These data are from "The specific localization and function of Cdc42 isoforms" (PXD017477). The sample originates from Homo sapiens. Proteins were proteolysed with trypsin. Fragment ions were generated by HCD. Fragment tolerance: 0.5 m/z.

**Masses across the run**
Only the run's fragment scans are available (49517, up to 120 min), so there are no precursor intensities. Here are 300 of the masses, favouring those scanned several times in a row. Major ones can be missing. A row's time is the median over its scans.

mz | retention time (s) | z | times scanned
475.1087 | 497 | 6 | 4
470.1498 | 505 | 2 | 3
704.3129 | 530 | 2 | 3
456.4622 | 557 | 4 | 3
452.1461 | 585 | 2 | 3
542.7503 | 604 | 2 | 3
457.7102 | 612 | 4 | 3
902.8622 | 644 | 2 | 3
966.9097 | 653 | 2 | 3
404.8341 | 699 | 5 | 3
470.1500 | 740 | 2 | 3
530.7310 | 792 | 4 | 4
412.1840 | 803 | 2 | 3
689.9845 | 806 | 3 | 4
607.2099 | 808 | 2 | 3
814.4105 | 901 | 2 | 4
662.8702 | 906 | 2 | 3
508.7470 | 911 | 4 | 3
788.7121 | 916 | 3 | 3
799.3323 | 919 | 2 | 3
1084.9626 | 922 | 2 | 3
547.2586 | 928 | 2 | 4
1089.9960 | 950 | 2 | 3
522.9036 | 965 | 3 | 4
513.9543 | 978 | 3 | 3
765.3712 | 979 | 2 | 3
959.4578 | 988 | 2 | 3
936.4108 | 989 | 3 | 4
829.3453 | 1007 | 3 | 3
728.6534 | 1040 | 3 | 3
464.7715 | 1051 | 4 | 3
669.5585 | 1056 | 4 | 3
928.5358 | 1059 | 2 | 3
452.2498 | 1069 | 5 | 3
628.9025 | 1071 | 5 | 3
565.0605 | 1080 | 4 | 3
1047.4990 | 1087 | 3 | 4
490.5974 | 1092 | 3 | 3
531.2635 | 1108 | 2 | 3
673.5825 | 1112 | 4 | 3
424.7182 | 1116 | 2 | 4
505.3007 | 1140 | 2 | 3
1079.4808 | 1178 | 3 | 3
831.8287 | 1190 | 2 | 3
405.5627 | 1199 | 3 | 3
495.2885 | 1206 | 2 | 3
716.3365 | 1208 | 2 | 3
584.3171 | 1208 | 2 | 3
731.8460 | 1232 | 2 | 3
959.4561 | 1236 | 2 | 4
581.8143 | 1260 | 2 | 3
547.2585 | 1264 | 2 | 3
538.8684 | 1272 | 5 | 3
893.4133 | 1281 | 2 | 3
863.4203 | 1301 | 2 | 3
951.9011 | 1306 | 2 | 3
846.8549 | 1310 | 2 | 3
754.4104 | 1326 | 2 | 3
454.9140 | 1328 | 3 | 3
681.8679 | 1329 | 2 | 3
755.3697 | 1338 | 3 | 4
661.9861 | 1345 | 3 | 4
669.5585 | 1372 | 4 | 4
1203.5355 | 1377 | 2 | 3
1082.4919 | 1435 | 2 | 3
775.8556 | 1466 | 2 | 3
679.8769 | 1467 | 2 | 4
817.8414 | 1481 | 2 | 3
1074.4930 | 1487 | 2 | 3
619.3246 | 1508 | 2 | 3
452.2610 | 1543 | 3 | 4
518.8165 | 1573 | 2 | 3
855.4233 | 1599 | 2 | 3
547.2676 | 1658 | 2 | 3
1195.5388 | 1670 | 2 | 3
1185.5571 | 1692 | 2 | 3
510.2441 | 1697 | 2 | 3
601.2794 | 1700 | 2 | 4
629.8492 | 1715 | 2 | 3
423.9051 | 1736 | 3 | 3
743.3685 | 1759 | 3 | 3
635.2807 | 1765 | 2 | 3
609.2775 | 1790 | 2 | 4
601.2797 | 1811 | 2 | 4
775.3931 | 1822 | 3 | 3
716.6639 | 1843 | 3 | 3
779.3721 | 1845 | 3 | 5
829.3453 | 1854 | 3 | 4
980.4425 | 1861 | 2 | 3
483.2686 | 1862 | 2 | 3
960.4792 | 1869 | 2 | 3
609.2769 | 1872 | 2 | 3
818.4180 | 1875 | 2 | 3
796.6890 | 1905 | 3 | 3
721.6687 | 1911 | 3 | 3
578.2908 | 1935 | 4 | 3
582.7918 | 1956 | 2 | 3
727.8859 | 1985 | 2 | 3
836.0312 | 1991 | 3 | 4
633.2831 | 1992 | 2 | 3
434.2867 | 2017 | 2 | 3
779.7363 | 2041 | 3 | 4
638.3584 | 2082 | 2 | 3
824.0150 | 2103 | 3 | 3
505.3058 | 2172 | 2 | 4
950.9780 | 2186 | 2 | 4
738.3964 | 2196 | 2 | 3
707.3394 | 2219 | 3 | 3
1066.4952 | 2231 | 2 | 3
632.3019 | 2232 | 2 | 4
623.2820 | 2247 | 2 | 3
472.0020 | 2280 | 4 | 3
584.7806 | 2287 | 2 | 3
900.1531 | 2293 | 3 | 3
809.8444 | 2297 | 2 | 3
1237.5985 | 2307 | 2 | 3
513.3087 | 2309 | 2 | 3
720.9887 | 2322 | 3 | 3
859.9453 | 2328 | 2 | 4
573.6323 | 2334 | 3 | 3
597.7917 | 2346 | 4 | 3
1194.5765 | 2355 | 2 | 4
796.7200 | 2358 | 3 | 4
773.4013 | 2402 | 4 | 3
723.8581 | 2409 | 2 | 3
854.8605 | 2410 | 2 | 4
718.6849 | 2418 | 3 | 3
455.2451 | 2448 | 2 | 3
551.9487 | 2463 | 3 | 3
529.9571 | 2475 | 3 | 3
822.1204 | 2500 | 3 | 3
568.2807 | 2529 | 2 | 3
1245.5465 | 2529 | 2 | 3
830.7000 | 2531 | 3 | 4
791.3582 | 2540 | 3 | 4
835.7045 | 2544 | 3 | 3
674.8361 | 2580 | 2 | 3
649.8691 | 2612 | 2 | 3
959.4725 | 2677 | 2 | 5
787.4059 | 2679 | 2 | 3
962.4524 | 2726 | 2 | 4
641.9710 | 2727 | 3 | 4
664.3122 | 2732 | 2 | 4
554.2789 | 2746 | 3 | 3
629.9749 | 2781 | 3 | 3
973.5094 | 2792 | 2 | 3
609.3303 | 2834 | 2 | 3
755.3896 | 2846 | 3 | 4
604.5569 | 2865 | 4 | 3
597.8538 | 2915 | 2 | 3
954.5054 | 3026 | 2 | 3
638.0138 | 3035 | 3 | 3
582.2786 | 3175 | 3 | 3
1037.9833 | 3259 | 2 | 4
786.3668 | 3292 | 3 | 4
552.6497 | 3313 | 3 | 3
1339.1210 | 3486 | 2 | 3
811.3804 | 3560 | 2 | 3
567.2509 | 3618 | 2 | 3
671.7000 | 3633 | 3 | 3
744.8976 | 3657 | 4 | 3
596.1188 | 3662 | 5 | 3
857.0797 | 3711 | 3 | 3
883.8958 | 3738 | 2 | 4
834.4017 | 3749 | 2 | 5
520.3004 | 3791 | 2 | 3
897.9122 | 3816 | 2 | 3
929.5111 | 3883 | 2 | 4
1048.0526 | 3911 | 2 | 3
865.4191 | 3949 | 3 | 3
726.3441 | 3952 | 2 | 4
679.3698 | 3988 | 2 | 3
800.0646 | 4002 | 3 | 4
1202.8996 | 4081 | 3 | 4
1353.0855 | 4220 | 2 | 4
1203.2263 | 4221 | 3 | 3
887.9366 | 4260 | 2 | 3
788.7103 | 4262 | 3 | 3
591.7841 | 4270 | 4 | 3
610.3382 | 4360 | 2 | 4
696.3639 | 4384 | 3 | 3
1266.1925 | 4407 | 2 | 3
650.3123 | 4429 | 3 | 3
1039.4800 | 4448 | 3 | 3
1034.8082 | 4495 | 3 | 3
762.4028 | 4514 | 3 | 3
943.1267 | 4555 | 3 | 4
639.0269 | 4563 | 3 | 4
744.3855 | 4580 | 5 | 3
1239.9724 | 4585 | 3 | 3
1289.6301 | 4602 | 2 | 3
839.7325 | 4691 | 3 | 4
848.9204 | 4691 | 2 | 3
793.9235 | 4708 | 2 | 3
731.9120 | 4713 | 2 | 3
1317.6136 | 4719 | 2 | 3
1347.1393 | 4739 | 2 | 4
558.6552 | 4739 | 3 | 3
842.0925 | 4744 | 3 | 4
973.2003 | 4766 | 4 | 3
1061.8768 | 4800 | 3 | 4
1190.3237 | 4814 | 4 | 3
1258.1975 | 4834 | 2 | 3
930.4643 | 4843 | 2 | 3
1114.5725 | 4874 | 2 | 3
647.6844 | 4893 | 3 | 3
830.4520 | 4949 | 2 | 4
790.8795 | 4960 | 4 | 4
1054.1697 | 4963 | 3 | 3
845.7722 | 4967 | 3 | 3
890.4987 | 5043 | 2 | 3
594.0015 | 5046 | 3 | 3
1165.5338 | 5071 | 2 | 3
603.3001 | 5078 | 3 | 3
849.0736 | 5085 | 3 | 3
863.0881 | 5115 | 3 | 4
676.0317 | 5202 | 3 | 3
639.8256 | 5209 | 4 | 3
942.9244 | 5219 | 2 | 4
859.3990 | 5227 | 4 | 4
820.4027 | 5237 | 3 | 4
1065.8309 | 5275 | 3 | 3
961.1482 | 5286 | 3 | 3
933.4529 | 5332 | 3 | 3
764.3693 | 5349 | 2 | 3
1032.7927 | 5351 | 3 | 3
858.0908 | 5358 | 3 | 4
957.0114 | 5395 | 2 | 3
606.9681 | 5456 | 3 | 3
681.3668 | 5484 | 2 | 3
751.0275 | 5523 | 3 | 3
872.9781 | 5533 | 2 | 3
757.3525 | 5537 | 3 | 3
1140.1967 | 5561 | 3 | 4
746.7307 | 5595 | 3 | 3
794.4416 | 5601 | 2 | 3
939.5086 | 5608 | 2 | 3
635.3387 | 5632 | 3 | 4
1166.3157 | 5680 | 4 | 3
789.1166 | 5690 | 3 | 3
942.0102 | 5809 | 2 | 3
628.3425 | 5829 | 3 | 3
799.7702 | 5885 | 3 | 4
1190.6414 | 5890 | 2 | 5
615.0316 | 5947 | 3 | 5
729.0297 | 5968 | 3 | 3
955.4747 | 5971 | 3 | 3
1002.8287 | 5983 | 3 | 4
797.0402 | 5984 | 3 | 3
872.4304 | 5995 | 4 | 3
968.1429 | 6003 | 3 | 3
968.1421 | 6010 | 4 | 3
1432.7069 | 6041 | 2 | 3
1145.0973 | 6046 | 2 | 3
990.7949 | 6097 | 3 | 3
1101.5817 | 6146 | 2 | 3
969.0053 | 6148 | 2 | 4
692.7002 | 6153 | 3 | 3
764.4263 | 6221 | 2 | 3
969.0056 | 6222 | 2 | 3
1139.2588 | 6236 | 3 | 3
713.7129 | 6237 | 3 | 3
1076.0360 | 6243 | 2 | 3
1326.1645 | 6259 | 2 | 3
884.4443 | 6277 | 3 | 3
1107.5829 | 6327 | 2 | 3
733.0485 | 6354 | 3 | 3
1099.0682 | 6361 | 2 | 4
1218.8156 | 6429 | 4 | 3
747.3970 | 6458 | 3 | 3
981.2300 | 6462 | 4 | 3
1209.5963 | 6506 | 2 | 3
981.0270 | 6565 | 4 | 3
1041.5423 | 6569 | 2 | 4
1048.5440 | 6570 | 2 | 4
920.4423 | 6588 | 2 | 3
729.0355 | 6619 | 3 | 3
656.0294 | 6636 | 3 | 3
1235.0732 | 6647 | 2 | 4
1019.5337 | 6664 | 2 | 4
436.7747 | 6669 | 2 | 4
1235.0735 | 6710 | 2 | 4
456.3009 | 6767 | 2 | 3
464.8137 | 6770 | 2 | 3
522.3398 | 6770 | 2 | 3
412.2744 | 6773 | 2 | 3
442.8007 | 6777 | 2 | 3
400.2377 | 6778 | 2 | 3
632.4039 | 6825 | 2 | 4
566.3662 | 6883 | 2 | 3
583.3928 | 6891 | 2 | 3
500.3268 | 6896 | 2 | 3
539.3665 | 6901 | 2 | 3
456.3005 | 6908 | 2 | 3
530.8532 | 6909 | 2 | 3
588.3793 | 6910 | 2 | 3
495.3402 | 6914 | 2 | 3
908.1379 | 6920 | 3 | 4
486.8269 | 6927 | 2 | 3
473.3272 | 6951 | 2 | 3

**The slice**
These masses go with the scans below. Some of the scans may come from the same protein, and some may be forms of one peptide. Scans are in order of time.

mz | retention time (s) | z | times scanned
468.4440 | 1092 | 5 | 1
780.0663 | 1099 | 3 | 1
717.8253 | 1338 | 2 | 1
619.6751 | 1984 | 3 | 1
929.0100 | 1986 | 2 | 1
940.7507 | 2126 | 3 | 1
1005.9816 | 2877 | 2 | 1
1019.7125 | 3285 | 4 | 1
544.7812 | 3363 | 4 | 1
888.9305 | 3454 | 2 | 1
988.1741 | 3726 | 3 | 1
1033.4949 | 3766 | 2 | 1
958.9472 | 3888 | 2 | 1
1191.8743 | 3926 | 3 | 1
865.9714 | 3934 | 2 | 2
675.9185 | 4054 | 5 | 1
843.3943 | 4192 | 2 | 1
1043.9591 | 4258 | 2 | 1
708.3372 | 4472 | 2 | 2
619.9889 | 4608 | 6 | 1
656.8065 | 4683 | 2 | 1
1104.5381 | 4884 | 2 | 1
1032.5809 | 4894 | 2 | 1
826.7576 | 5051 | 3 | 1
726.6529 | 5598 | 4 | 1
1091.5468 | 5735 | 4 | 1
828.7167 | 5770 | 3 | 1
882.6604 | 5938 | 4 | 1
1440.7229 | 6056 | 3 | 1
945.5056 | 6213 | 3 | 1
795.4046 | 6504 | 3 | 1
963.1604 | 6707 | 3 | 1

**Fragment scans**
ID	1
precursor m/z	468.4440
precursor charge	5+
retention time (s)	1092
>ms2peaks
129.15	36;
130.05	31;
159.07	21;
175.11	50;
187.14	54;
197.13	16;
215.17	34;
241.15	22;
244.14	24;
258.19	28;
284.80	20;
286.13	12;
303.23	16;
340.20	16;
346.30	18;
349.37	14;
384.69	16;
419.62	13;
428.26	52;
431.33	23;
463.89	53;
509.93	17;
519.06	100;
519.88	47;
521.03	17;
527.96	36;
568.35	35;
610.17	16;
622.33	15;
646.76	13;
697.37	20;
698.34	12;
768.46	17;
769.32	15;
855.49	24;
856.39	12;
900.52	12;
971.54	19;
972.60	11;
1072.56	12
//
Peak annotations: y1 at 175.11, a2 at 187.14, b2-H2O at 197.13, b2 at 215.17, y4++ at 284.80, y2 at 303.23, y5++ at 349.37, y6++ at 384.69, y7++ at 428.26, y3 at 431.33, y8++ at 463.89, y9++ at 527.96, y4 at 568.35, y5 at 697.37, y5 M+1 at 698.34, y6 at 768.46, y7 at 855.49, y7 M+1 at 856.39
Peptide: ITTTFGEHLNAVQASAEHQKR
Confidence in the match: 99%
Source protein: Nucleoporin NDC1 (NDC1, Q9BTX1)

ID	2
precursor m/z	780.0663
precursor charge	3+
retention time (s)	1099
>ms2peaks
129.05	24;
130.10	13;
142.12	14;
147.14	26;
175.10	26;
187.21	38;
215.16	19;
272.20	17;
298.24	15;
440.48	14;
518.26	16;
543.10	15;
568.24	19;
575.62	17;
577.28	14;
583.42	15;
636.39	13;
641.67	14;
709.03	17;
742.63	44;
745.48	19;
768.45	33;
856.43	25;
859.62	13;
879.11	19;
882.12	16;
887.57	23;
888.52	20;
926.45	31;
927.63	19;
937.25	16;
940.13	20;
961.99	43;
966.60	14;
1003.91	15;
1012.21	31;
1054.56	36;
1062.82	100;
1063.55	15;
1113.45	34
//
The same neutral mass as scan 1, at another charge and at about the same time. The peaks in common include that scan's b2, y1 and y6.
Peak annotations: y1 at 175.10, a2 at 187.21, b2 at 215.16, b3-H2O at 298.24, y4 or y10-H2O++ at 568.24, y10++ at 577.28, y17+++ at 641.67, y19+++ at 709.03, b14++ or y20+++ at 742.63, y6 at 768.45, y15++ at 859.62, y16-H2O++ at 879.11, b8 at 887.57, y8 at 926.45, y8 M+1 at 927.63, y18++ at 1012.21, y9 at 1054.56, y19++ at 1062.82, y20++ at 1113.45
Peptide: ITTTFGEHLNAVQASAEHQKR
Confidence in the match: 99%
Source protein: Nucleoporin NDC1 (NDC1, Q9BTX1)

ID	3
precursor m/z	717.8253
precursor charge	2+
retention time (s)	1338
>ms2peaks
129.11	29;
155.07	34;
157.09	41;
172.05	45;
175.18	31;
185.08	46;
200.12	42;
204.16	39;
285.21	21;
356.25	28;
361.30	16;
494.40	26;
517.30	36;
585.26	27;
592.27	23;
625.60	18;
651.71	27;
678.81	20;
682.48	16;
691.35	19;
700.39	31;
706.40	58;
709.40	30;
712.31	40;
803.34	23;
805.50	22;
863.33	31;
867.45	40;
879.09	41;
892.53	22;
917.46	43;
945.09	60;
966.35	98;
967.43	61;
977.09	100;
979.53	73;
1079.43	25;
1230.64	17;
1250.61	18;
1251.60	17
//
Peak annotations: a2 at 157.09, y1 at 175.18, b2 at 185.08, b4 at 356.25, y3 at 361.30, y5 at 585.26, y12++ at 682.48, y6 at 700.39, y7 at 863.33, y8 at 966.35, y8 M+1 at 967.43, y9 at 1079.43, y11 at 1250.61, y11 M+1 at 1251.60
Peptide: ALGNICYDSHEGR
Confidence in the match: 90%
Source protein: Rap1 GTPase-GDP dissociation stimulator 1 (RAP1GDS1, P52306)

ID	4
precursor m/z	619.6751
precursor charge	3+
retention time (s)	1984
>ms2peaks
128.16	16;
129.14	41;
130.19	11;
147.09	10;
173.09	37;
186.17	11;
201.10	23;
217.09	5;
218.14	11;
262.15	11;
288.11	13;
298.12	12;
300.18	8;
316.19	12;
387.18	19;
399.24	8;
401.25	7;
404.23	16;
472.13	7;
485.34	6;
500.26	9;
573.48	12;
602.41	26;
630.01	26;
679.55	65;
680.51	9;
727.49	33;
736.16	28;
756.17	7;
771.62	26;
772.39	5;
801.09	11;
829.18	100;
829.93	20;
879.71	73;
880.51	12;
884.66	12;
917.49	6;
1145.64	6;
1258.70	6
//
Peak annotations: y1-H2O at 129.14, y1 at 147.09, a2 at 173.09, b2 at 201.10, y2 at 262.15, a3 at 288.11, b3-H2O at 298.12, b6++ at 300.18, b3 at 316.19, b4 at 387.18, b8-H2O++ at 404.23, b5 at 500.26, y10++ at 573.48, y11++ at 630.01, y12++ at 679.55, y13++ at 736.16, y14++ at 771.62, y15++ at 829.18, y16++ at 879.71, y8 at 917.49, y10 at 1145.64, y11 at 1258.70
Peptide: VTDAIVLLDREQGGKDK
Confidence in the match: 99%
Source protein: Uridine 5'-monophosphate synthase (UMPS, P11172)

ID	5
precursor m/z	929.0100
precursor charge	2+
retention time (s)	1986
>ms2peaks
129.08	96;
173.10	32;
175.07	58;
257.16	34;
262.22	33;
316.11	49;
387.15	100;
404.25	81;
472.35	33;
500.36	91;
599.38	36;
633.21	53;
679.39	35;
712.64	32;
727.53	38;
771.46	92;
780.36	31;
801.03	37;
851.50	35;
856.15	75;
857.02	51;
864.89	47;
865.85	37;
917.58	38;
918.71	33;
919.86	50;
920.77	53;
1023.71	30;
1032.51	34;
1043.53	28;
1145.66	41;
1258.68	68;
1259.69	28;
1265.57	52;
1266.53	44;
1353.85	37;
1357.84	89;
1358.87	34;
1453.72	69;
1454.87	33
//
The same neutral mass as scan 4, at another charge and at about the same time. Shared peaks include scan 4's b4, b5, y2, y8, y10, y11, y12++ and y14++.
Peak annotations: y1-H2O at 129.08, a2 at 173.10, y2 at 262.22, b3 at 316.11, b4 at 387.15, a5 at 472.35, b5 at 500.36, b6 at 599.38, y12++ at 679.39, y14++ at 771.46, b16++ at 856.15, y8 at 917.58, prec-H2O++ at 919.86, y9 at 1032.51, y10 at 1145.66, y11 at 1258.68, y11 M+1 at 1259.69, b12 at 1353.85, y12 at 1357.84, y12 M+1 at 1358.87
Peptide: VTDAIVLLDREQGGKDK
Confidence in the match: 99%
Source protein: Uridine 5'-monophosphate synthase (UMPS, P11172)

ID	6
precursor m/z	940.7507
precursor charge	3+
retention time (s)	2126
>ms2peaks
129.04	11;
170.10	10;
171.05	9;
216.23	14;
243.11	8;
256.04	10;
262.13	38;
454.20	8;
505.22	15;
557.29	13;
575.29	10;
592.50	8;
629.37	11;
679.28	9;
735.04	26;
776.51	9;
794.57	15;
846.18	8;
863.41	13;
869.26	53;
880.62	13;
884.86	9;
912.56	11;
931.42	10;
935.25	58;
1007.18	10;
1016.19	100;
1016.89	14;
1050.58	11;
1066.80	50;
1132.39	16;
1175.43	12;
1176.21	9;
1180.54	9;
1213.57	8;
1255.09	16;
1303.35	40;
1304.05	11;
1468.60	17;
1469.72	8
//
Peak annotations: b2 at 216.23, y2 at 262.13, b5-NH3 at 454.20, y4 at 505.22, y5-NH3 at 575.29, y5 at 592.50, y6 at 679.28, y13++ at 735.04, y25+++ or b9-H2O at 869.26, y16++ at 880.62, y19-H2O++ or b20++ at 1007.18, y19++ at 1016.19, y9 at 1050.58, y20++ at 1066.80, y21++ at 1132.39, y22++ at 1175.43, y10 at 1213.57, y25++ at 1303.35, y13 at 1468.60, y13 M+1 at 1469.72
Peptide: QSPGTSMTPSSGSFPSAYDQQSSKDSR
Confidence in the match: 99%
Source protein: Phosphorylase b kinase regulatory subunit alpha, skeletal muscle isoform (PHKA1, P46020)

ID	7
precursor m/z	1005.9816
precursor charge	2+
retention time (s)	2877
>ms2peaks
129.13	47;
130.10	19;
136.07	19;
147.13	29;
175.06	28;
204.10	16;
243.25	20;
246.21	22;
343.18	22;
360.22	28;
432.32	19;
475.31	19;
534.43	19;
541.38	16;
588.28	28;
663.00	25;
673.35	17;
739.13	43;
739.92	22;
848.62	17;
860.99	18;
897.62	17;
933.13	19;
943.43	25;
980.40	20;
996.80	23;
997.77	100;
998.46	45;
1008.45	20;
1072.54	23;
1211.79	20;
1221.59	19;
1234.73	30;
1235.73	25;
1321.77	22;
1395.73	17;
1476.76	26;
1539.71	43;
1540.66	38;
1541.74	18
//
Peak annotations: y1-H2O at 129.13, immonium Y at 136.07, y1 at 147.13, y2 at 246.21, b3 at 343.18, y3 at 360.22, y4 at 475.31, y5 at 588.28, b12++ at 663.00, b9 at 980.40, prec-H2O++ at 996.80, b11 at 1221.59
Peptide: EGRGNYSTDQLCVLDNVK
Confidence in the match: 90%
Source protein: HEAT repeat-containing protein 3 (HEATR3, Q7Z4Q2)

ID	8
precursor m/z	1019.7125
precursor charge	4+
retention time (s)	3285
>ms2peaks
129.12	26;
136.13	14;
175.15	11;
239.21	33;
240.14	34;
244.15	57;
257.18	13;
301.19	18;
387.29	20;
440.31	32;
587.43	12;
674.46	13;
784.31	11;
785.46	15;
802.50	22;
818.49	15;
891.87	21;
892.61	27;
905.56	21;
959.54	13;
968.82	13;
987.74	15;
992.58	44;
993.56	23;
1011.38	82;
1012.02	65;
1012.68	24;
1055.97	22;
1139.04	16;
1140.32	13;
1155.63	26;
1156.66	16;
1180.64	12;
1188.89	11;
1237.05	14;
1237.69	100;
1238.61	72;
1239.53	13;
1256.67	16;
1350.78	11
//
Peak annotations: y1-H2O or b2++ at 129.12, immonium Y at 136.13, b2-H2O at 239.21, b2-NH3 at 240.14, y2 at 244.15, b2 at 257.18, y4 at 440.31, y5 at 587.43, y6 at 674.46, y8 at 818.49, y9 at 905.56, y10 at 992.58, y10 M+1 at 993.56, b21++ at 1139.04, y11 at 1155.63, y11 M+1 at 1156.66, b22++ at 1188.89, b23-NH3++ or b23-H2O++ at 1237.05, y12 at 1256.67
Peptide: QKPATETSMNTASHSLCEQTMVNSENTYSSGSSFPVPK
Confidence in the match: 90%
Source protein: Desmoglein-2 (DSG2, Q14126)

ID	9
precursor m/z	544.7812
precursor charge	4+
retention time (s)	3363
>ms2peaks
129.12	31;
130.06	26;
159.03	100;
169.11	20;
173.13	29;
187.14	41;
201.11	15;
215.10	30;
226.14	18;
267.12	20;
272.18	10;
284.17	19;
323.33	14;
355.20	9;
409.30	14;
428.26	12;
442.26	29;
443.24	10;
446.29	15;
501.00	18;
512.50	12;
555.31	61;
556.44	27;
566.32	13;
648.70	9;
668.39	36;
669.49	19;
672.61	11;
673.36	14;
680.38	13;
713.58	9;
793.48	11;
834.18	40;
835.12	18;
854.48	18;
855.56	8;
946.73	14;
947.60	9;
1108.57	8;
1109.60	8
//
Peak annotations: y1-H2O at 129.12, immonium W at 159.03, a2 at 187.14, b2 at 215.10, y2-NH3 at 267.12, y2 at 284.17, y3 at 355.20, y4 at 442.26, y4 M+1 at 443.24, y5 at 555.31, y5 M+1 at 556.44, y6 at 668.39, y6 M+1 at 669.49, y7 at 854.48, y7 M+1 at 855.56
Peptide: VDTGLEHPIGSSEWLLSAHK
Confidence in the match: 90%
Source protein: Serine/threonine-protein kinase SMG1 (SMG1, Q96Q15)

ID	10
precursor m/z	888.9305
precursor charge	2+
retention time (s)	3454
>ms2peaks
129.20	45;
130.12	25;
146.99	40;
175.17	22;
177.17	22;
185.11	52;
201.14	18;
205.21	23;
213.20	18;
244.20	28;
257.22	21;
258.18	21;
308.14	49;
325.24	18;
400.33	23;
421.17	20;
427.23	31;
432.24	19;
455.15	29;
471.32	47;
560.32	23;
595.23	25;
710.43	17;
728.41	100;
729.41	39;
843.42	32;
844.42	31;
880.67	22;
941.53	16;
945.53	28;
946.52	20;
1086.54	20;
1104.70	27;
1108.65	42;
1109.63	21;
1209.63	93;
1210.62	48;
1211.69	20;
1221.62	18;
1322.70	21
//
Peak annotations: y1-H2O at 129.20, y1 at 146.99, a2 at 177.17, b2 at 205.21, y2-H2O at 257.22, y2-NH3 at 258.18, b3 at 308.14, a4 at 427.23, b4 at 455.15, y4 at 471.32, y7 at 844.42, y8 at 945.53, y8 M+1 at 946.52, y9 at 1108.65, y9 M+1 at 1109.63, y10 at 1209.63, y10 M+1 at 1210.62, y11 at 1322.70
Peptide: GFCFITYTDEEPVKK
Confidence in the match: 90%
Source protein: Heterogeneous nuclear ribonucleoprotein D-like (HNRNPDL, O14979)

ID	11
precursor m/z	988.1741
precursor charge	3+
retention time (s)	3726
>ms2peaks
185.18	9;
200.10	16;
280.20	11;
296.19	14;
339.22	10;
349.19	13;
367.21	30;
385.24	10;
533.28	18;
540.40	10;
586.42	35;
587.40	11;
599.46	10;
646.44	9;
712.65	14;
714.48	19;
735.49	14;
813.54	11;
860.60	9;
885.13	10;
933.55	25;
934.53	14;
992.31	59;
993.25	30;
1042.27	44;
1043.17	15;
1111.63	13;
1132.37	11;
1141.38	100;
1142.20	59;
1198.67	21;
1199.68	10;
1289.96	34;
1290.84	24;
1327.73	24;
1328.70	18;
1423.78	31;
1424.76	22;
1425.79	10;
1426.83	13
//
Peak annotations: b2 at 185.18, b3-H2O at 296.19, y6++ at 339.22, b12++ or b6 at 712.65, y15++ at 813.54, y12 at 1327.73, y12 M+1 at 1328.70, b12 at 1423.78
Peptide: IAERIEQRILNSNPVM[+15.9949]EAFGNACTLR selected as M+1
Confidence in the match: 75%
Alternatives: something unlisted [25%]
Source protein: Unconventional myosin-XIX (MYO19, Q96H55), if the peptide is right

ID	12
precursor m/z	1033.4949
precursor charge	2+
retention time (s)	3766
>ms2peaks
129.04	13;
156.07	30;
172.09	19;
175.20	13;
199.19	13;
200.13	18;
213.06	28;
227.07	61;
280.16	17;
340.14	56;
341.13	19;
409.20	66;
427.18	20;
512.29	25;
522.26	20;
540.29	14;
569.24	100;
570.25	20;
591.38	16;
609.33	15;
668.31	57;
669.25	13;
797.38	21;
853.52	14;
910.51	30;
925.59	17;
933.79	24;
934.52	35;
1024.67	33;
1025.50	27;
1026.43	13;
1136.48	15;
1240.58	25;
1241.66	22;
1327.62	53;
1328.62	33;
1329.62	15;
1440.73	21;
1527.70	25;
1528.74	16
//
Peak annotations: y1 at 156.07, a2 at 172.09, b2 at 200.13, y2 at 213.06, b3-NH3 at 280.16, b4-NH3 at 409.20, y5 at 512.29, b5-NH3 at 522.26, y6 at 569.24, y6 M+1 at 570.25, b6-NH3 at 609.33, y7 at 668.31, y7 M+1 at 669.25, y8 at 797.38, y9 at 910.51, prec-H2O++ at 1024.67, y10 at 1025.50, y10 M+1 at 1026.43, y11-NH3 at 1136.48, y12 at 1240.58, y12 M+1 at 1241.66, y13 at 1327.62, y13 M+1 at 1328.62, y14 at 1440.73, y15 at 1527.70, y15 M+1 at 1528.74
Peptide: QAPELSLSSQDLEVGGNQGH
Confidence in the match: 99%
Source protein: a variant or close relative of DNA fragmentation factor subunit alpha (DFFA, O00273)

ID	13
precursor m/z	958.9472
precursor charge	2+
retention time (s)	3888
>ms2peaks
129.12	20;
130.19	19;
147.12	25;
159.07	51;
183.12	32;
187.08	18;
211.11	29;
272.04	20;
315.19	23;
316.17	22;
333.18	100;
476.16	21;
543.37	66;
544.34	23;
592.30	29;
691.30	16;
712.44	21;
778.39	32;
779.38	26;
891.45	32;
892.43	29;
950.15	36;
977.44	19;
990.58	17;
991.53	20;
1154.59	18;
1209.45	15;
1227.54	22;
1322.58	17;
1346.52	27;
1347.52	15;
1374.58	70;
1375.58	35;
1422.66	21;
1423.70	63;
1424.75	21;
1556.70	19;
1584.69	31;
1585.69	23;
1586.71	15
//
Peak annotations: y1-H2O at 129.12, y1 at 147.12, immonium W at 159.07, y2-H2O at 315.19, y2 at 333.18, y4 at 543.37, y4 M+1 at 544.34, prec-H2O++ at 950.15, b9 at 977.44, b11-H2O at 1209.45, b11 or y10 at 1227.54, b12 at 1374.58, b12 M+1 at 1375.58, a14 at 1556.70, b14 at 1584.69, b14 M+1 at 1585.69
Peptide: ETDRGMSAEYSFPIWK
Confidence in the match: 90%
Source protein: Sorting and assembly machinery component 50 homolog (SAMM50, Q9Y512)

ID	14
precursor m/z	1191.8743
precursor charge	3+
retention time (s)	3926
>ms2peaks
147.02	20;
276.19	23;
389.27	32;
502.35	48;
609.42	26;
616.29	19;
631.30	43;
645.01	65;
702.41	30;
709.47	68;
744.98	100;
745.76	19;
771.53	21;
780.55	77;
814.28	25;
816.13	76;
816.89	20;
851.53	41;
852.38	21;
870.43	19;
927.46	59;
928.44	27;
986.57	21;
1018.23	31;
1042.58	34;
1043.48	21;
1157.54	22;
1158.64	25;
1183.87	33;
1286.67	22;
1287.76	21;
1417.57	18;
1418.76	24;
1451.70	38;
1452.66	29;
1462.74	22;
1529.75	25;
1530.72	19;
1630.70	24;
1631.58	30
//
Peak annotations: y1 at 147.02, y2 at 276.19, y3 at 389.27, y4 at 502.35, b11++ at 609.42, b5 at 616.29, y5 at 631.30, b12++ at 645.01, y6 at 702.41, b13++ at 709.47, b14++ at 744.98, b15-H2O++ at 771.53, b15++ at 780.55, b7 at 814.28, b16++ or y16++ at 816.13, b17++ at 851.53, y8 at 870.43, y9 at 927.46, y9 M+1 at 928.44, b9 at 986.57, y10 at 1042.58, y11 at 1157.54, y12 at 1286.67, y12 M+1 at 1287.76, b13 at 1417.57, y15 at 1529.75, y15 M+1 at 1530.72, b16 or y16 at 1630.70
Peptide: RPQFSPTGDCQAEAAAAANGTGGEEDDGPAAELLEK
Confidence in the match: 90%
Source protein: HEAT repeat-containing protein 3 (HEATR3, Q7Z4Q2)

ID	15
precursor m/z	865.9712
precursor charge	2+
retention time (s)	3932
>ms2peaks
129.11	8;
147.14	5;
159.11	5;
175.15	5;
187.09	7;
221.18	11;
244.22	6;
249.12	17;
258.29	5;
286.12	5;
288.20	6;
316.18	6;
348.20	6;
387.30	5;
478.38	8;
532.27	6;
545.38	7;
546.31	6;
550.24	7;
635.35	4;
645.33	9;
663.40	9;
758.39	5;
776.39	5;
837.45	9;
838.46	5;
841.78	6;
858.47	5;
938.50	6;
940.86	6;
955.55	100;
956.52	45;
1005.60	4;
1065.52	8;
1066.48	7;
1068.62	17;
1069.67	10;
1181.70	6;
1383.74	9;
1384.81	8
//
Peak annotations: y1 at 175.15, a2 at 221.18, b2 at 249.12, y2 at 288.20, b3 at 348.20, y8++ at 478.38, b5-H2O at 532.27, y4 at 545.38, b5 at 550.24, a6 at 635.35, b6-H2O at 645.33, b6 at 663.40, b7-H2O at 758.39, b7 at 776.39, y7 at 858.47, y8-NH3 at 938.50, y8 at 955.55, y8 M+1 at 956.52, y9 at 1068.62, y9 M+1 at 1069.67, y10 at 1181.70, y12 at 1383.74, y12 M+1 at 1384.81
Peptide: TFVSDLLPPTDKELR
Confidence in the match: 99%
Source protein: HEAT repeat-containing protein 3 (HEATR3, Q7Z4Q2)

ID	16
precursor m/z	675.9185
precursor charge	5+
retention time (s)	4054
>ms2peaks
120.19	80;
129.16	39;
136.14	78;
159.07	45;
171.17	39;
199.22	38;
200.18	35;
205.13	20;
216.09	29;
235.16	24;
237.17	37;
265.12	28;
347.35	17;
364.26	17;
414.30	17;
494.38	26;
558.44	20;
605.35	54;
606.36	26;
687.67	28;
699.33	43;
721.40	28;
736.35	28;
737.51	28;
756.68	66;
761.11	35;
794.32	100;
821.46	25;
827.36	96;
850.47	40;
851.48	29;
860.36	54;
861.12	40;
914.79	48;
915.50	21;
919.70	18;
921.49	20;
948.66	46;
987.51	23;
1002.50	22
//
Peak annotations: immonium F at 120.19, immonium Y at 136.14, immonium W at 159.07, b2 at 205.13, y7++ at 494.38, y8++ at 558.44, y4 at 605.35, y4 M+1 at 606.36, y17+++ at 699.33, y5 at 736.35, y19+++ at 756.68, y20+++ at 794.32, y21+++ at 827.36, y6 at 850.47, y22+++ or b16-H2O++ at 860.36, y23+++ at 914.79, y24+++ at 948.66, y7 at 987.51, b18++ at 1002.50
Peptide: FGTNITYVVIGDGRDEEHAAN[+0.9840]QHNMPFWR
Confidence in the match: 50%
Alternatives: FGTNITYVVIGDGRDEEHAANQ[+0.9840]HNMPFWR [30%]; FGTN[+0.9840]ITYVVIGDGRDEEHAANQHNMPFWR [10%]
The site of the modification is ambiguous.
Source protein: Isoform 4 of Protein phosphatase EYA4 (EYA4, O95677-4) (or a close relative)

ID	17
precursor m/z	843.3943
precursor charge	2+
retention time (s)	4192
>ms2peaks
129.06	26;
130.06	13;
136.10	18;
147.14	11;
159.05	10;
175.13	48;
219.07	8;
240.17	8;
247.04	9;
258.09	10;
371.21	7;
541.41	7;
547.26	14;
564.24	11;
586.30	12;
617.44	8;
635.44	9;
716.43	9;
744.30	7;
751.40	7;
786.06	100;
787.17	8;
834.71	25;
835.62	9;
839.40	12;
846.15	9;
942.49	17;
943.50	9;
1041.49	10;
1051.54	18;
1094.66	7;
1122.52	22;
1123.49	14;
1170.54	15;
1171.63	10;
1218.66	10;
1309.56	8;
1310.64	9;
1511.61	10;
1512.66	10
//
Peak annotations: immonium Y at 136.10, y1 at 175.13, a2 at 219.07, b2 at 247.04, y4-NH3 at 547.26, y4 at 564.24, y5 at 635.44, a6 at 716.43, b6 at 744.30, y13++ at 786.06, prec-H2O++ at 834.71, y7 at 839.40, y8 at 942.49, y8 M+1 at 943.50, y9 at 1041.49, b9 at 1051.54, a10 at 1094.66, b10 at 1122.52, b10 M+1 at 1123.49, y10 at 1170.54, y10 M+1 at 1171.63, y11-NH3 at 1309.56, b13 at 1511.61, b13 M+1 at 1512.66
Peptide: DMIREVCGFAPYER
Confidence in the match: 90%
Source protein: Large ribosomal subunit protein eL36 (RPL36, Q9Y3U8)

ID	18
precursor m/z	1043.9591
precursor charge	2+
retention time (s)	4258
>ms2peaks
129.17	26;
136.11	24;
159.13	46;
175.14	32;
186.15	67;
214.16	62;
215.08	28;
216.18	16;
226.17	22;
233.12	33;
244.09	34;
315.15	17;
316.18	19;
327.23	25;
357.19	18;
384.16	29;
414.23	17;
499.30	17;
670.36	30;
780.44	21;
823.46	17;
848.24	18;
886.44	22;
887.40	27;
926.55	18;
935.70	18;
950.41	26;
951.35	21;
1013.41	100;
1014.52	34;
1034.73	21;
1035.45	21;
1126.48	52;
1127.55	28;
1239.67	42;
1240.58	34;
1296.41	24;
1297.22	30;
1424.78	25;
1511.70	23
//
Peak annotations: y1 at 175.14, b2 at 233.12, b3-NH3 at 315.15, y3-H2O at 357.19, y7 at 823.46, b8 at 848.24, y8 at 926.55, y9 at 1013.41, y9 M+1 at 1014.52, prec-H2O++ at 1034.73, y10 at 1126.48, y10 M+1 at 1127.55, y11 at 1239.67, y11 M+1 at 1240.58, y13 at 1424.78, y14 at 1511.70
Peptide: MTVDESGQLISCSMDDTVR
Confidence in the match: 90%
Source protein: WD repeat-containing protein 1 (WDR1, O75083)

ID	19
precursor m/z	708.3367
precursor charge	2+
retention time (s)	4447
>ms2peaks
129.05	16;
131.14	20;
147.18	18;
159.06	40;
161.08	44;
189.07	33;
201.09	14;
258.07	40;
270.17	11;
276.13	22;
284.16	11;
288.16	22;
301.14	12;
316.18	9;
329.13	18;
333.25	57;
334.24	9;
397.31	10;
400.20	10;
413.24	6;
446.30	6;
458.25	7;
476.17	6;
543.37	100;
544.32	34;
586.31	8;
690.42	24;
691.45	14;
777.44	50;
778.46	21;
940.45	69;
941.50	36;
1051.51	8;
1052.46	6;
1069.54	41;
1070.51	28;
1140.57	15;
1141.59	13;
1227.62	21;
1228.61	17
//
Relative to scan 13, this peptide measures about 501.22 Da lighter. The peaks in common include that scan's y1, y2 and y4. Moved by the same mass: that scan's b9 to 476.17 (b5 here).
Peak annotations: y1-H2O at 129.05, y1 at 147.18, immonium W at 159.06, a2 at 161.08, b2 at 189.07, b3-H2O at 258.07, b3 at 276.13, y2-NH3 at 316.18, b4-H2O at 329.13, y2 at 333.25, y3 at 446.30, b5-H2O at 458.25, b5 at 476.17, y4 at 543.37, y4 M+1 at 544.32, y5 at 690.42, y5 M+1 at 691.45, y6 at 777.44, y6 M+1 at 778.46, y7 at 940.45, y7 M+1 at 941.50, y8-H2O at 1051.51, y8 at 1069.54, y8 M+1 at 1070.51, y9 at 1140.57, y9 M+1 at 1141.59, y10 at 1227.62, y10 M+1 at 1228.61
Peptide: GMSAEYSFPIWK
Confidence in the match: 99%
Source protein: Sorting and assembly machinery component 50 homolog (SAMM50, Q9Y512)

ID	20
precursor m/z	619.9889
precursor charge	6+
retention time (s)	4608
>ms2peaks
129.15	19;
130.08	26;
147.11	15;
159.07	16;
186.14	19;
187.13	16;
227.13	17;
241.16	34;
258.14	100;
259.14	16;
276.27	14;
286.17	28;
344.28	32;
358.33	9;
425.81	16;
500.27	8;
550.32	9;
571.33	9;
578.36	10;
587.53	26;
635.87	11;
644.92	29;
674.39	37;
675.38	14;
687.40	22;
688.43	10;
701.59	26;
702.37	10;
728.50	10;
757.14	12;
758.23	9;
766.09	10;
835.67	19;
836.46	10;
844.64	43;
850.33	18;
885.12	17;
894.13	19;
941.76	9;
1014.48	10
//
Peak annotations: no assignments
Peptide: no peptide assigned

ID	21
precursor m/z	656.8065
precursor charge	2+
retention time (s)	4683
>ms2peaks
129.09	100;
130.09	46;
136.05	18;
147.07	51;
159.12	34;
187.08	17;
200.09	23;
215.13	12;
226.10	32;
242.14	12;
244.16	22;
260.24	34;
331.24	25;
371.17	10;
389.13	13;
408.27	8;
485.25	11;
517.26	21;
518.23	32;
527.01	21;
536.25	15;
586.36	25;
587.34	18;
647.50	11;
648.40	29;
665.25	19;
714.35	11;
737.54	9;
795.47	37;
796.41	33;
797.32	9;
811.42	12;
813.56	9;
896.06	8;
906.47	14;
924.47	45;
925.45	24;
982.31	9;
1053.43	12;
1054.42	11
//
Peak annotations: y1-H2O at 129.09, y1 at 147.07, immonium W at 159.12, y2-H2O at 242.14, y2 at 260.24, y3 at 331.24, b3-H2O at 371.17, b3 at 389.13, y4 at 517.26, b4 at 518.23, y8++ at 527.01, y5 at 648.40, b5 at 665.25, y6 at 795.47, y7-H2O at 906.47, y7 at 924.47, y7 M+1 at 925.45, b7 at 982.31, b8 at 1053.43, b8 M+1 at 1054.42
Peptide: [+42.0106]-CDKEFMWALK
Confidence in the match: 90%
Source protein: Myotrophin (MTPN, P58546)

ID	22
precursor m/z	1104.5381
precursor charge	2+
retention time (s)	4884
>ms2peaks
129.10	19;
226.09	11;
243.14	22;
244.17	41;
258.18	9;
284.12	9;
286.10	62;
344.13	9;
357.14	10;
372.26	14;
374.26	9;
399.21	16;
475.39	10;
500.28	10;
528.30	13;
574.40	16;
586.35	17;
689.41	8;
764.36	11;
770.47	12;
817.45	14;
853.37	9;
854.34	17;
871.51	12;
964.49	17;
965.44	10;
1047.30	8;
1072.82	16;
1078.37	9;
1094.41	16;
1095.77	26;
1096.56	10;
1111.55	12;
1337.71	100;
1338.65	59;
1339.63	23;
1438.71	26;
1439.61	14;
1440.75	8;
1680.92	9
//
Peak annotations: y1-H2O at 129.10, y2-H2O at 226.09, y2 at 244.17, a3 at 258.18, b3 at 286.10, y3 at 372.26, b4 at 399.21, y4 at 475.39, a5 at 500.28, b5 at 528.30, y5 at 574.40, y6 at 689.41, b7 at 770.47, y7 at 817.45, b8-H2O at 853.37, b8-NH3 at 854.34, b8 at 871.51, y8 at 964.49, y8 M+1 at 965.44, y18++ at 1047.30, prec-H2O++ at 1095.77, y9 at 1111.55, y11 at 1337.71, y11 M+1 at 1338.65, y12 at 1438.71, y12 M+1 at 1439.61, y14 at 1680.92
Peptide: DGLLENQTPEFFQDVCKPK
Confidence in the match: 90%
Source protein: Fatty acid synthase (FASN, P49327)

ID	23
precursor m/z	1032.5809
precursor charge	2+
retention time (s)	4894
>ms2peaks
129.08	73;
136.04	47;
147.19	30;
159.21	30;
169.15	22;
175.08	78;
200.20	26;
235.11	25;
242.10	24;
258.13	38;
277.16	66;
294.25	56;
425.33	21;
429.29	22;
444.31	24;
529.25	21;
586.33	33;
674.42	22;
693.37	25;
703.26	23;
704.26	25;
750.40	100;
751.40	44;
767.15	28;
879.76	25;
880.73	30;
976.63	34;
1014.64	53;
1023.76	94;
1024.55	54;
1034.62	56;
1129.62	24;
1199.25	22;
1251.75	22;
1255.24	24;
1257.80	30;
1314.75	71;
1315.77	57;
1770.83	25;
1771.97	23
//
Peak annotations: y1 at 175.08, b2-NH3 at 277.16, b2 at 294.25, b6 at 674.42, b14++ at 693.37, y6 at 750.40, y6 M+1 at 751.40, b15++ at 767.15, prec-H2O++ at 1023.76, b13 at 1314.75, b13 M+1 at 1315.77, y17 at 1770.83, y17 M+1 at 1771.97
Peptide: HRPIGIGVQGLADAFILMR
Confidence in the match: 90%
Source protein: Ribonucleoside-diphosphate reductase large subunit (RRM1, P23921)

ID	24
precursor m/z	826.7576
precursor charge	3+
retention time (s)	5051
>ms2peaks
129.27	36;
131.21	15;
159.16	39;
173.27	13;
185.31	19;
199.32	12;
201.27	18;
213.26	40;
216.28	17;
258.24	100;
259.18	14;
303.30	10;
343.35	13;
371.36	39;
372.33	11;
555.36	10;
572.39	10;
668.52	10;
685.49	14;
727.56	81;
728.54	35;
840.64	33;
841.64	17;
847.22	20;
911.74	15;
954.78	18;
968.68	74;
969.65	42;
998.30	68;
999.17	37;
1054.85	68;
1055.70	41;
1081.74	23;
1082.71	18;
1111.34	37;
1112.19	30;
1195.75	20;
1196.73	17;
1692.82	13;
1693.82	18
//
Peak annotations: no assignments
Peptide: no reliable match

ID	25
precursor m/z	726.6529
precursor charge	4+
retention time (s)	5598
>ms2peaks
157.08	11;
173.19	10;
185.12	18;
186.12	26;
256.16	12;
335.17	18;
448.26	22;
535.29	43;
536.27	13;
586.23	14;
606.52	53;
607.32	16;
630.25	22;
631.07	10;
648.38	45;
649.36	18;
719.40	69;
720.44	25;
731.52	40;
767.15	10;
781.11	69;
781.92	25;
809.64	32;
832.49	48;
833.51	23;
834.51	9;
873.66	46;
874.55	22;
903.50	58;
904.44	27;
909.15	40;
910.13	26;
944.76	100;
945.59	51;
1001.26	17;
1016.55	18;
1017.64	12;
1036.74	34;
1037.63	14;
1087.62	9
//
Peak annotations: y1-H2O at 157.08, b2 at 256.16, y3 at 335.17, y4 at 448.26, y5 at 535.29, y5 M+1 at 536.27, b19+++ at 606.52, y6 at 648.38, y6 M+1 at 649.36, y7 at 719.40, y7 M+1 at 720.44, b15++ at 731.52, b16++ at 781.11, b17++ at 809.64, y8 at 832.49, y8 M+1 at 833.51, b18++ at 873.66, y9 at 903.50, y9 M+1 at 904.44, b19++ at 909.15, b20++ at 944.76, b21++ at 1001.26, y10 at 1016.55, y10 M+1 at 1017.64, b22++ at 1036.74, y11 at 1087.62
Peptide: VRPGETLLIHSGSGGVGQAAIAIALSLGCR
Confidence in the match: 90%
Source protein: Fatty acid synthase (FASN, P49327)

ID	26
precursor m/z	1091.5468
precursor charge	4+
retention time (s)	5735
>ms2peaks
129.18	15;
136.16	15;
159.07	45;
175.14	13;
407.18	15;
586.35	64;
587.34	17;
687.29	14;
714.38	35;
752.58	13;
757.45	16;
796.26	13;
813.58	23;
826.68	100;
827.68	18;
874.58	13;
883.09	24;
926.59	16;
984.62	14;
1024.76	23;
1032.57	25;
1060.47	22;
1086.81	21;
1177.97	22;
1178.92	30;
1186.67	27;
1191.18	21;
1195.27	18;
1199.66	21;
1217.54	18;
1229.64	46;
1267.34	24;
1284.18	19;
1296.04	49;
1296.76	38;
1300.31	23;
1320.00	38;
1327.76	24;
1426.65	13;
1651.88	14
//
Peak annotations: y1-H2O at 129.18, immonium Y at 136.16, immonium W at 159.07, y5 at 586.35, y5 M+1 at 587.34, y15++ at 826.68, y19++ at 1024.76, y9 at 1060.47, prec-H2O++++ at 1086.81, b20-H2O++ or b20-NH3++ at 1177.97, b20++ at 1186.67, y24++ at 1300.31, y15 at 1651.88
Peptide: QHEDFVWLHDTLIETTDYAGLIIPPAPTKPDFDGPREK selected as M+1
Confidence in the match: 40%
Alternatives: Q[+0.9840]HEDFVWLHDTLIETTDYAGLIIPPAPTKPDFDGPREK [10%]; something unlisted [50%]
Deamidation and a 13C precursor both add about 1 Da.
Source protein: Sorting nexin-5 (SNX5, Q9Y5X3), if the peptide is right

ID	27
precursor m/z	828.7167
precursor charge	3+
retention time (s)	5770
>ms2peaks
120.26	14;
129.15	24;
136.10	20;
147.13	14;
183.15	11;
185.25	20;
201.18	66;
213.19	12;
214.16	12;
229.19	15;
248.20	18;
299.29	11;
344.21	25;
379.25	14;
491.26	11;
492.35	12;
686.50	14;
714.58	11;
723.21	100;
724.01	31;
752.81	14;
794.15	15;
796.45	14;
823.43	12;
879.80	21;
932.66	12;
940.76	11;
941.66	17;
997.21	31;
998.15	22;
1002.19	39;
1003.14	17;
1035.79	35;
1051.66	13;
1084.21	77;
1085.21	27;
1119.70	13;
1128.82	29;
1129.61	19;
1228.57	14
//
Peak annotations: immonium F at 120.26, y1-H2O at 129.15, y1 at 147.13, a2 at 201.18, b2 at 229.19, y2 at 248.20, b3 at 344.21, y3 at 379.25, b4 at 491.26, y4 at 492.35, b11++ at 686.50, y17+++ or b6-H2O at 714.58, y18+++ at 752.81, b15++ at 932.66, b16++ at 997.21, y18++ at 1128.82, y10 at 1228.57
Peptide: DIDFLKEEEHDCFLEEIMTK
Confidence in the match: 90%
Source protein: Inosine-5'-monophosphate dehydrogenase 2 (IMPDH2, P12268)

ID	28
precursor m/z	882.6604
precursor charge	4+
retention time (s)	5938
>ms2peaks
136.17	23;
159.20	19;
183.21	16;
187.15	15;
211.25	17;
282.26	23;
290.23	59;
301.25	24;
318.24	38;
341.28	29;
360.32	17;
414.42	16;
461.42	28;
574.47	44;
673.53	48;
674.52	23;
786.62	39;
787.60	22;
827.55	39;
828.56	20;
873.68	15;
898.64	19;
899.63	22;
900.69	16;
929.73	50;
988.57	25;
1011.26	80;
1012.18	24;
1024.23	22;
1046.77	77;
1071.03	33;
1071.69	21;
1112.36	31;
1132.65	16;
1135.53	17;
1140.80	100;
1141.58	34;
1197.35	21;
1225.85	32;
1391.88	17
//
Peak annotations: immonium Y at 136.17, immonium W at 159.20, y2-NH3 at 187.15, a2 at 290.23, b2 at 318.24, y3 at 341.28, y7++ at 414.42, y7 at 827.55, y7 M+1 at 828.56, y8 at 898.64, y16++ at 929.73, y17++ at 1011.26, y18++ at 1046.77, y30+++ at 1071.03, y19++ at 1112.36, b11 at 1135.53, y20++ at 1140.80, y21++ at 1197.35, y22++ at 1225.85, y26++ at 1391.88
Peptide: MWPLAFGSGMGLGMAYSNCQHDFQAPYLLHGK
Confidence in the match: 90%
Source protein: MICOS complex subunit MIC10 (MICOS10, Q5TGZ0)

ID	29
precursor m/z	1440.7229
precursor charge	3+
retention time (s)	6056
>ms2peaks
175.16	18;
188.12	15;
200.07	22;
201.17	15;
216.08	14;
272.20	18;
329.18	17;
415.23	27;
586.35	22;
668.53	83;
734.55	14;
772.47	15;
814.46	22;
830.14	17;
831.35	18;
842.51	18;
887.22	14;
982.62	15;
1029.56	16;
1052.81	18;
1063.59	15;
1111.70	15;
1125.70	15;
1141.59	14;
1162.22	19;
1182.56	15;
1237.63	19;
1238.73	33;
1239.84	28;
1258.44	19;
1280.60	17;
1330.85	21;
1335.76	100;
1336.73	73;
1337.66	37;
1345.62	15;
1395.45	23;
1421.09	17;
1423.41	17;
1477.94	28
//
Peak annotations: y1 at 175.16, y2 at 272.20, y7++ at 415.23, y5 at 586.35, y12++ at 668.53, b10 at 1029.56, b20-H2O++ at 1063.59, b11-NH3 at 1125.70, y10 at 1141.59, y22++ at 1182.56, y11 or y23++ at 1238.73, y12 at 1335.76, y12 M+1 at 1336.73, y25++ at 1345.62
Peptide: GGHTN[+0.9840]VVSYLLDYPNNVLSVPTTDVSQLPPPSQDQSQVPR
Confidence in the match: 40%
Alternatives: GGHTNVVSYLLDYPNNVLSVPTTDVSQLPPPSQDQSQVPR selected as M+1 [15%]; GGHTNVVSYLLDYPNNVLSVPTTDVSQLPPPSQDQ[+0.9840]SQVPR [15%]; something unlisted [30%]
Source protein: Ankyrin repeat and KH domain-containing protein 1 (ANKHD1, Q8IWZ3), if the peptide is right

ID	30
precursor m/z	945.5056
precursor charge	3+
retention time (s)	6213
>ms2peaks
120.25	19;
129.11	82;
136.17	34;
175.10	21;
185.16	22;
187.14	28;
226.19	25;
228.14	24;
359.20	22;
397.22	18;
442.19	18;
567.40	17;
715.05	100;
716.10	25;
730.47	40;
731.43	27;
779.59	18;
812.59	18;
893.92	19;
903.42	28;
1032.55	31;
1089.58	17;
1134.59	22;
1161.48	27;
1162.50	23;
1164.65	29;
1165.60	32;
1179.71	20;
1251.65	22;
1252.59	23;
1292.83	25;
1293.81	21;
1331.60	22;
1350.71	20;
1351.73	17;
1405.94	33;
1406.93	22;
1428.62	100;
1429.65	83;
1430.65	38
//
Peak annotations: immonium Y at 136.17, y1 at 175.10, a2 at 187.14, y12++ at 715.05, y7 at 903.42, y8 at 1032.55, y9 at 1161.48, y9 M+1 at 1162.50, b12 at 1179.71, b13 at 1292.83, b13 M+1 at 1293.81, y11 at 1331.60, b14 at 1405.94, b14 M+1 at 1406.93, y12 at 1428.62, y12 M+1 at 1429.65
Peptide: TLKPGLQGLLTGILPGLEEGSEYYER selected as M+1
Confidence in the match: 90%
Source protein: Protein DOP1A (DOP1A, Q5JWR5)

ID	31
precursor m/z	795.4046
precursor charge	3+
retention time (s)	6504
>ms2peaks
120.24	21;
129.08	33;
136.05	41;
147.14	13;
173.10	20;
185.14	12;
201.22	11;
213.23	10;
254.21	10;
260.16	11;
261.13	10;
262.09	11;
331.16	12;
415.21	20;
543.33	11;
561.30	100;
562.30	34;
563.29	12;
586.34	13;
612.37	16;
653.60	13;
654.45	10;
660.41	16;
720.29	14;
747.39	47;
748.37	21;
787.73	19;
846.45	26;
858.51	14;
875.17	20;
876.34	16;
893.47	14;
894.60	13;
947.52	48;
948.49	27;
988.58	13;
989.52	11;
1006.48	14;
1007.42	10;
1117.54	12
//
Peak annotations: immonium F at 120.24, y1-H2O at 129.08, immonium Y at 136.05, y1 at 147.14, b2 at 260.16, b3 at 331.16, y5-H2O at 543.33, y5 at 561.30, y5 M+1 at 562.30, b6-NH3 at 612.37, y6 at 660.41, y7 at 747.39, y7 M+1 at 748.37, y8 at 846.45, b8 at 893.47, y9 at 947.52, y9 M+1 at 948.49, b9-H2O at 988.58, b9 at 1006.48, b9 M+1 at 1007.42, y11 at 1117.54
Peptide: QMALNATYIFNGLTVSVPGMEK
Confidence in the match: 99%
Source protein: Coatomer subunit gamma-2 (COPG2, Q9UBF2)

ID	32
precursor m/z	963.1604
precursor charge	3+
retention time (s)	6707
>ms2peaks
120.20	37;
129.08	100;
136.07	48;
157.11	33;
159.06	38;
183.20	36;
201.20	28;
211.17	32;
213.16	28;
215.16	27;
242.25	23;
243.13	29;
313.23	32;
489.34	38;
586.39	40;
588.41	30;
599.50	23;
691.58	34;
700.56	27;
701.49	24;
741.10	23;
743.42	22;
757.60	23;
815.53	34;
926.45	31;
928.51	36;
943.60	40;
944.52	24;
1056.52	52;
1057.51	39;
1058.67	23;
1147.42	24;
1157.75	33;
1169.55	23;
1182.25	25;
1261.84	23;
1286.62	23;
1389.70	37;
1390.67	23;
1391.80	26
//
Peak annotations: y1-H2O at 129.08, a2 at 157.11, y2-H2O at 242.25, y2-NH3 at 243.13, b3 at 313.23, y4 at 489.34, y5 at 588.41, b12-H2O++ at 691.58, b12++ at 700.56, y6 at 701.49, b13-H2O++ at 741.10, y7 at 815.53, b8 at 928.51, y8 at 943.60, y8 M+1 at 944.52, b9 or y9 at 1056.52, y10 at 1157.75, b10 at 1169.55, y11 at 1286.62, y12 at 1389.70, y12 M+1 at 1390.67
Peptide: AIQTEKEQQIETVCETIQNLVDNIK
Confidence in the match: 90%
Source protein: Serine/threonine-protein kinase SMG1 (SMG1, Q96Q15)

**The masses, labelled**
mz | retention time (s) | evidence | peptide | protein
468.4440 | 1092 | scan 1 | ITTTFGEHLNAVQASAEHQKR | NDC1
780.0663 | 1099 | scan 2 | ITTTFGEHLNAVQASAEHQKR | NDC1
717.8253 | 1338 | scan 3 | ALGNICYDSHEGR | RAP1GDS1
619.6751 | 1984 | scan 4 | VTDAIVLLDREQGGKDK | UMPS
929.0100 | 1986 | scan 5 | VTDAIVLLDREQGGKDK | UMPS
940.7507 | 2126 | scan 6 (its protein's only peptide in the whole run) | QSPGTSMTPSSGSFPSAYDQQSSKDSR | PHKA1 (rests on one peptide)
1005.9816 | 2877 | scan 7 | EGRGNYSTDQLCVLDNVK | HEATR3
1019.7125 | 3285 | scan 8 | QKPATETSMNTASHSLCEQTMVNSENTYSSGSSFPVPK | DSG2
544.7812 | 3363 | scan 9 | VDTGLEHPIGSSEWLLSAHK | SMG1
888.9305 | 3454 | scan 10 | GFCFITYTDEEPVKK | HNRNPDL
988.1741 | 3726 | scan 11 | IAERIEQRILNSNPVM[+15.9949]EAFGNACTLR selected as M+1 (uncertain) | MYO19, if the peptide is right
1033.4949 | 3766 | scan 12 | QAPELSLSSQDLEVGGNQGH | a variant or close relative of DFFA
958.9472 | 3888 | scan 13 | ETDRGMSAEYSFPIWK | SAMM50
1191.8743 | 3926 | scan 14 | RPQFSPTGDCQAEAAAAANGTGGEEDDGPAAELLEK | HEATR3
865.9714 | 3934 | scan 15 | TFVSDLLPPTDKELR | HEATR3
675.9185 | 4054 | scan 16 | FGTNITYVVIGDGRDEEHAAN[+0.9840]QHNMPFWR (site uncertain) | EYA4 (or a close relative)
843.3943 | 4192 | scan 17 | DMIREVCGFAPYER | RPL36
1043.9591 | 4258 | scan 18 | MTVDESGQLISCSMDDTVR | WDR1
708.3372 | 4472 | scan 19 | GMSAEYSFPIWK | SAMM50
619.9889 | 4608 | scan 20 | unknown | -
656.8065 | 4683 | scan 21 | [+42.0106]-CDKEFMWALK | MTPN
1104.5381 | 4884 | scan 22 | DGLLENQTPEFFQDVCKPK | FASN
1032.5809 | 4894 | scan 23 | HRPIGIGVQGLADAFILMR | RRM1
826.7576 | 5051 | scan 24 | unknown | -
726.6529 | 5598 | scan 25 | VRPGETLLIHSGSGGVGQAAIAIALSLGCR | FASN
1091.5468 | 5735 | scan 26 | QHEDFVWLHDTLIETTDYAGLIIPPAPTKPDFDGPREK selected as M+1 (only a guess) | SNX5, if the peptide is right
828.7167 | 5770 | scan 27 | DIDFLKEEEHDCFLEEIMTK | IMPDH2
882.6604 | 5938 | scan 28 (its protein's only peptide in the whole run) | MWPLAFGSGMGLGMAYSNCQHDFQAPYLLHGK | MICOS10 (rests on one peptide)
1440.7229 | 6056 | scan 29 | GGHTN[+0.9840]VVSYLLDYPNNVLSVPTTDVSQLPPPSQDQSQVPR (only a guess) | ANKHD1, if the peptide is right
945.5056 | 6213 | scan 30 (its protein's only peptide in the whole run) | TLKPGLQGLLTGILPGLEEGSEYYER selected as M+1 | DOP1A (rests on one peptide)
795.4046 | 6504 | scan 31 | QMALNATYIFNGLTVSVPGMEK | COPG2
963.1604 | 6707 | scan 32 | AIQTEKEQQIETVCETIQNLVDNIK | SMG1

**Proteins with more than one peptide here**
- Scans 7, 14 and 15: 3 peptides of HEAT repeat-containing protein 3 (HEATR3, Q7Z4Q2). These scans cover residues 11-46, 340-354 and 644-661 of its 680 residues.
- Scans 9 and 32: 2 peptides of Serine/threonine-protein kinase SMG1 (SMG1, Q96Q15). These scans cover residues 3358-3377 and 3388-3412 of its 3661 residues.
- Scans 13 and 19: 2 peptides of Sorting and assembly machinery component 50 homolog (SAMM50, Q9Y512). These scans cover residues 206-221 of its 469 residues.
- Scans 22 and 25: 2 peptides of Fatty acid synthase (FASN, P49327). These scans cover residues 1665-1694 and 1977-1995 of its 2511 residues.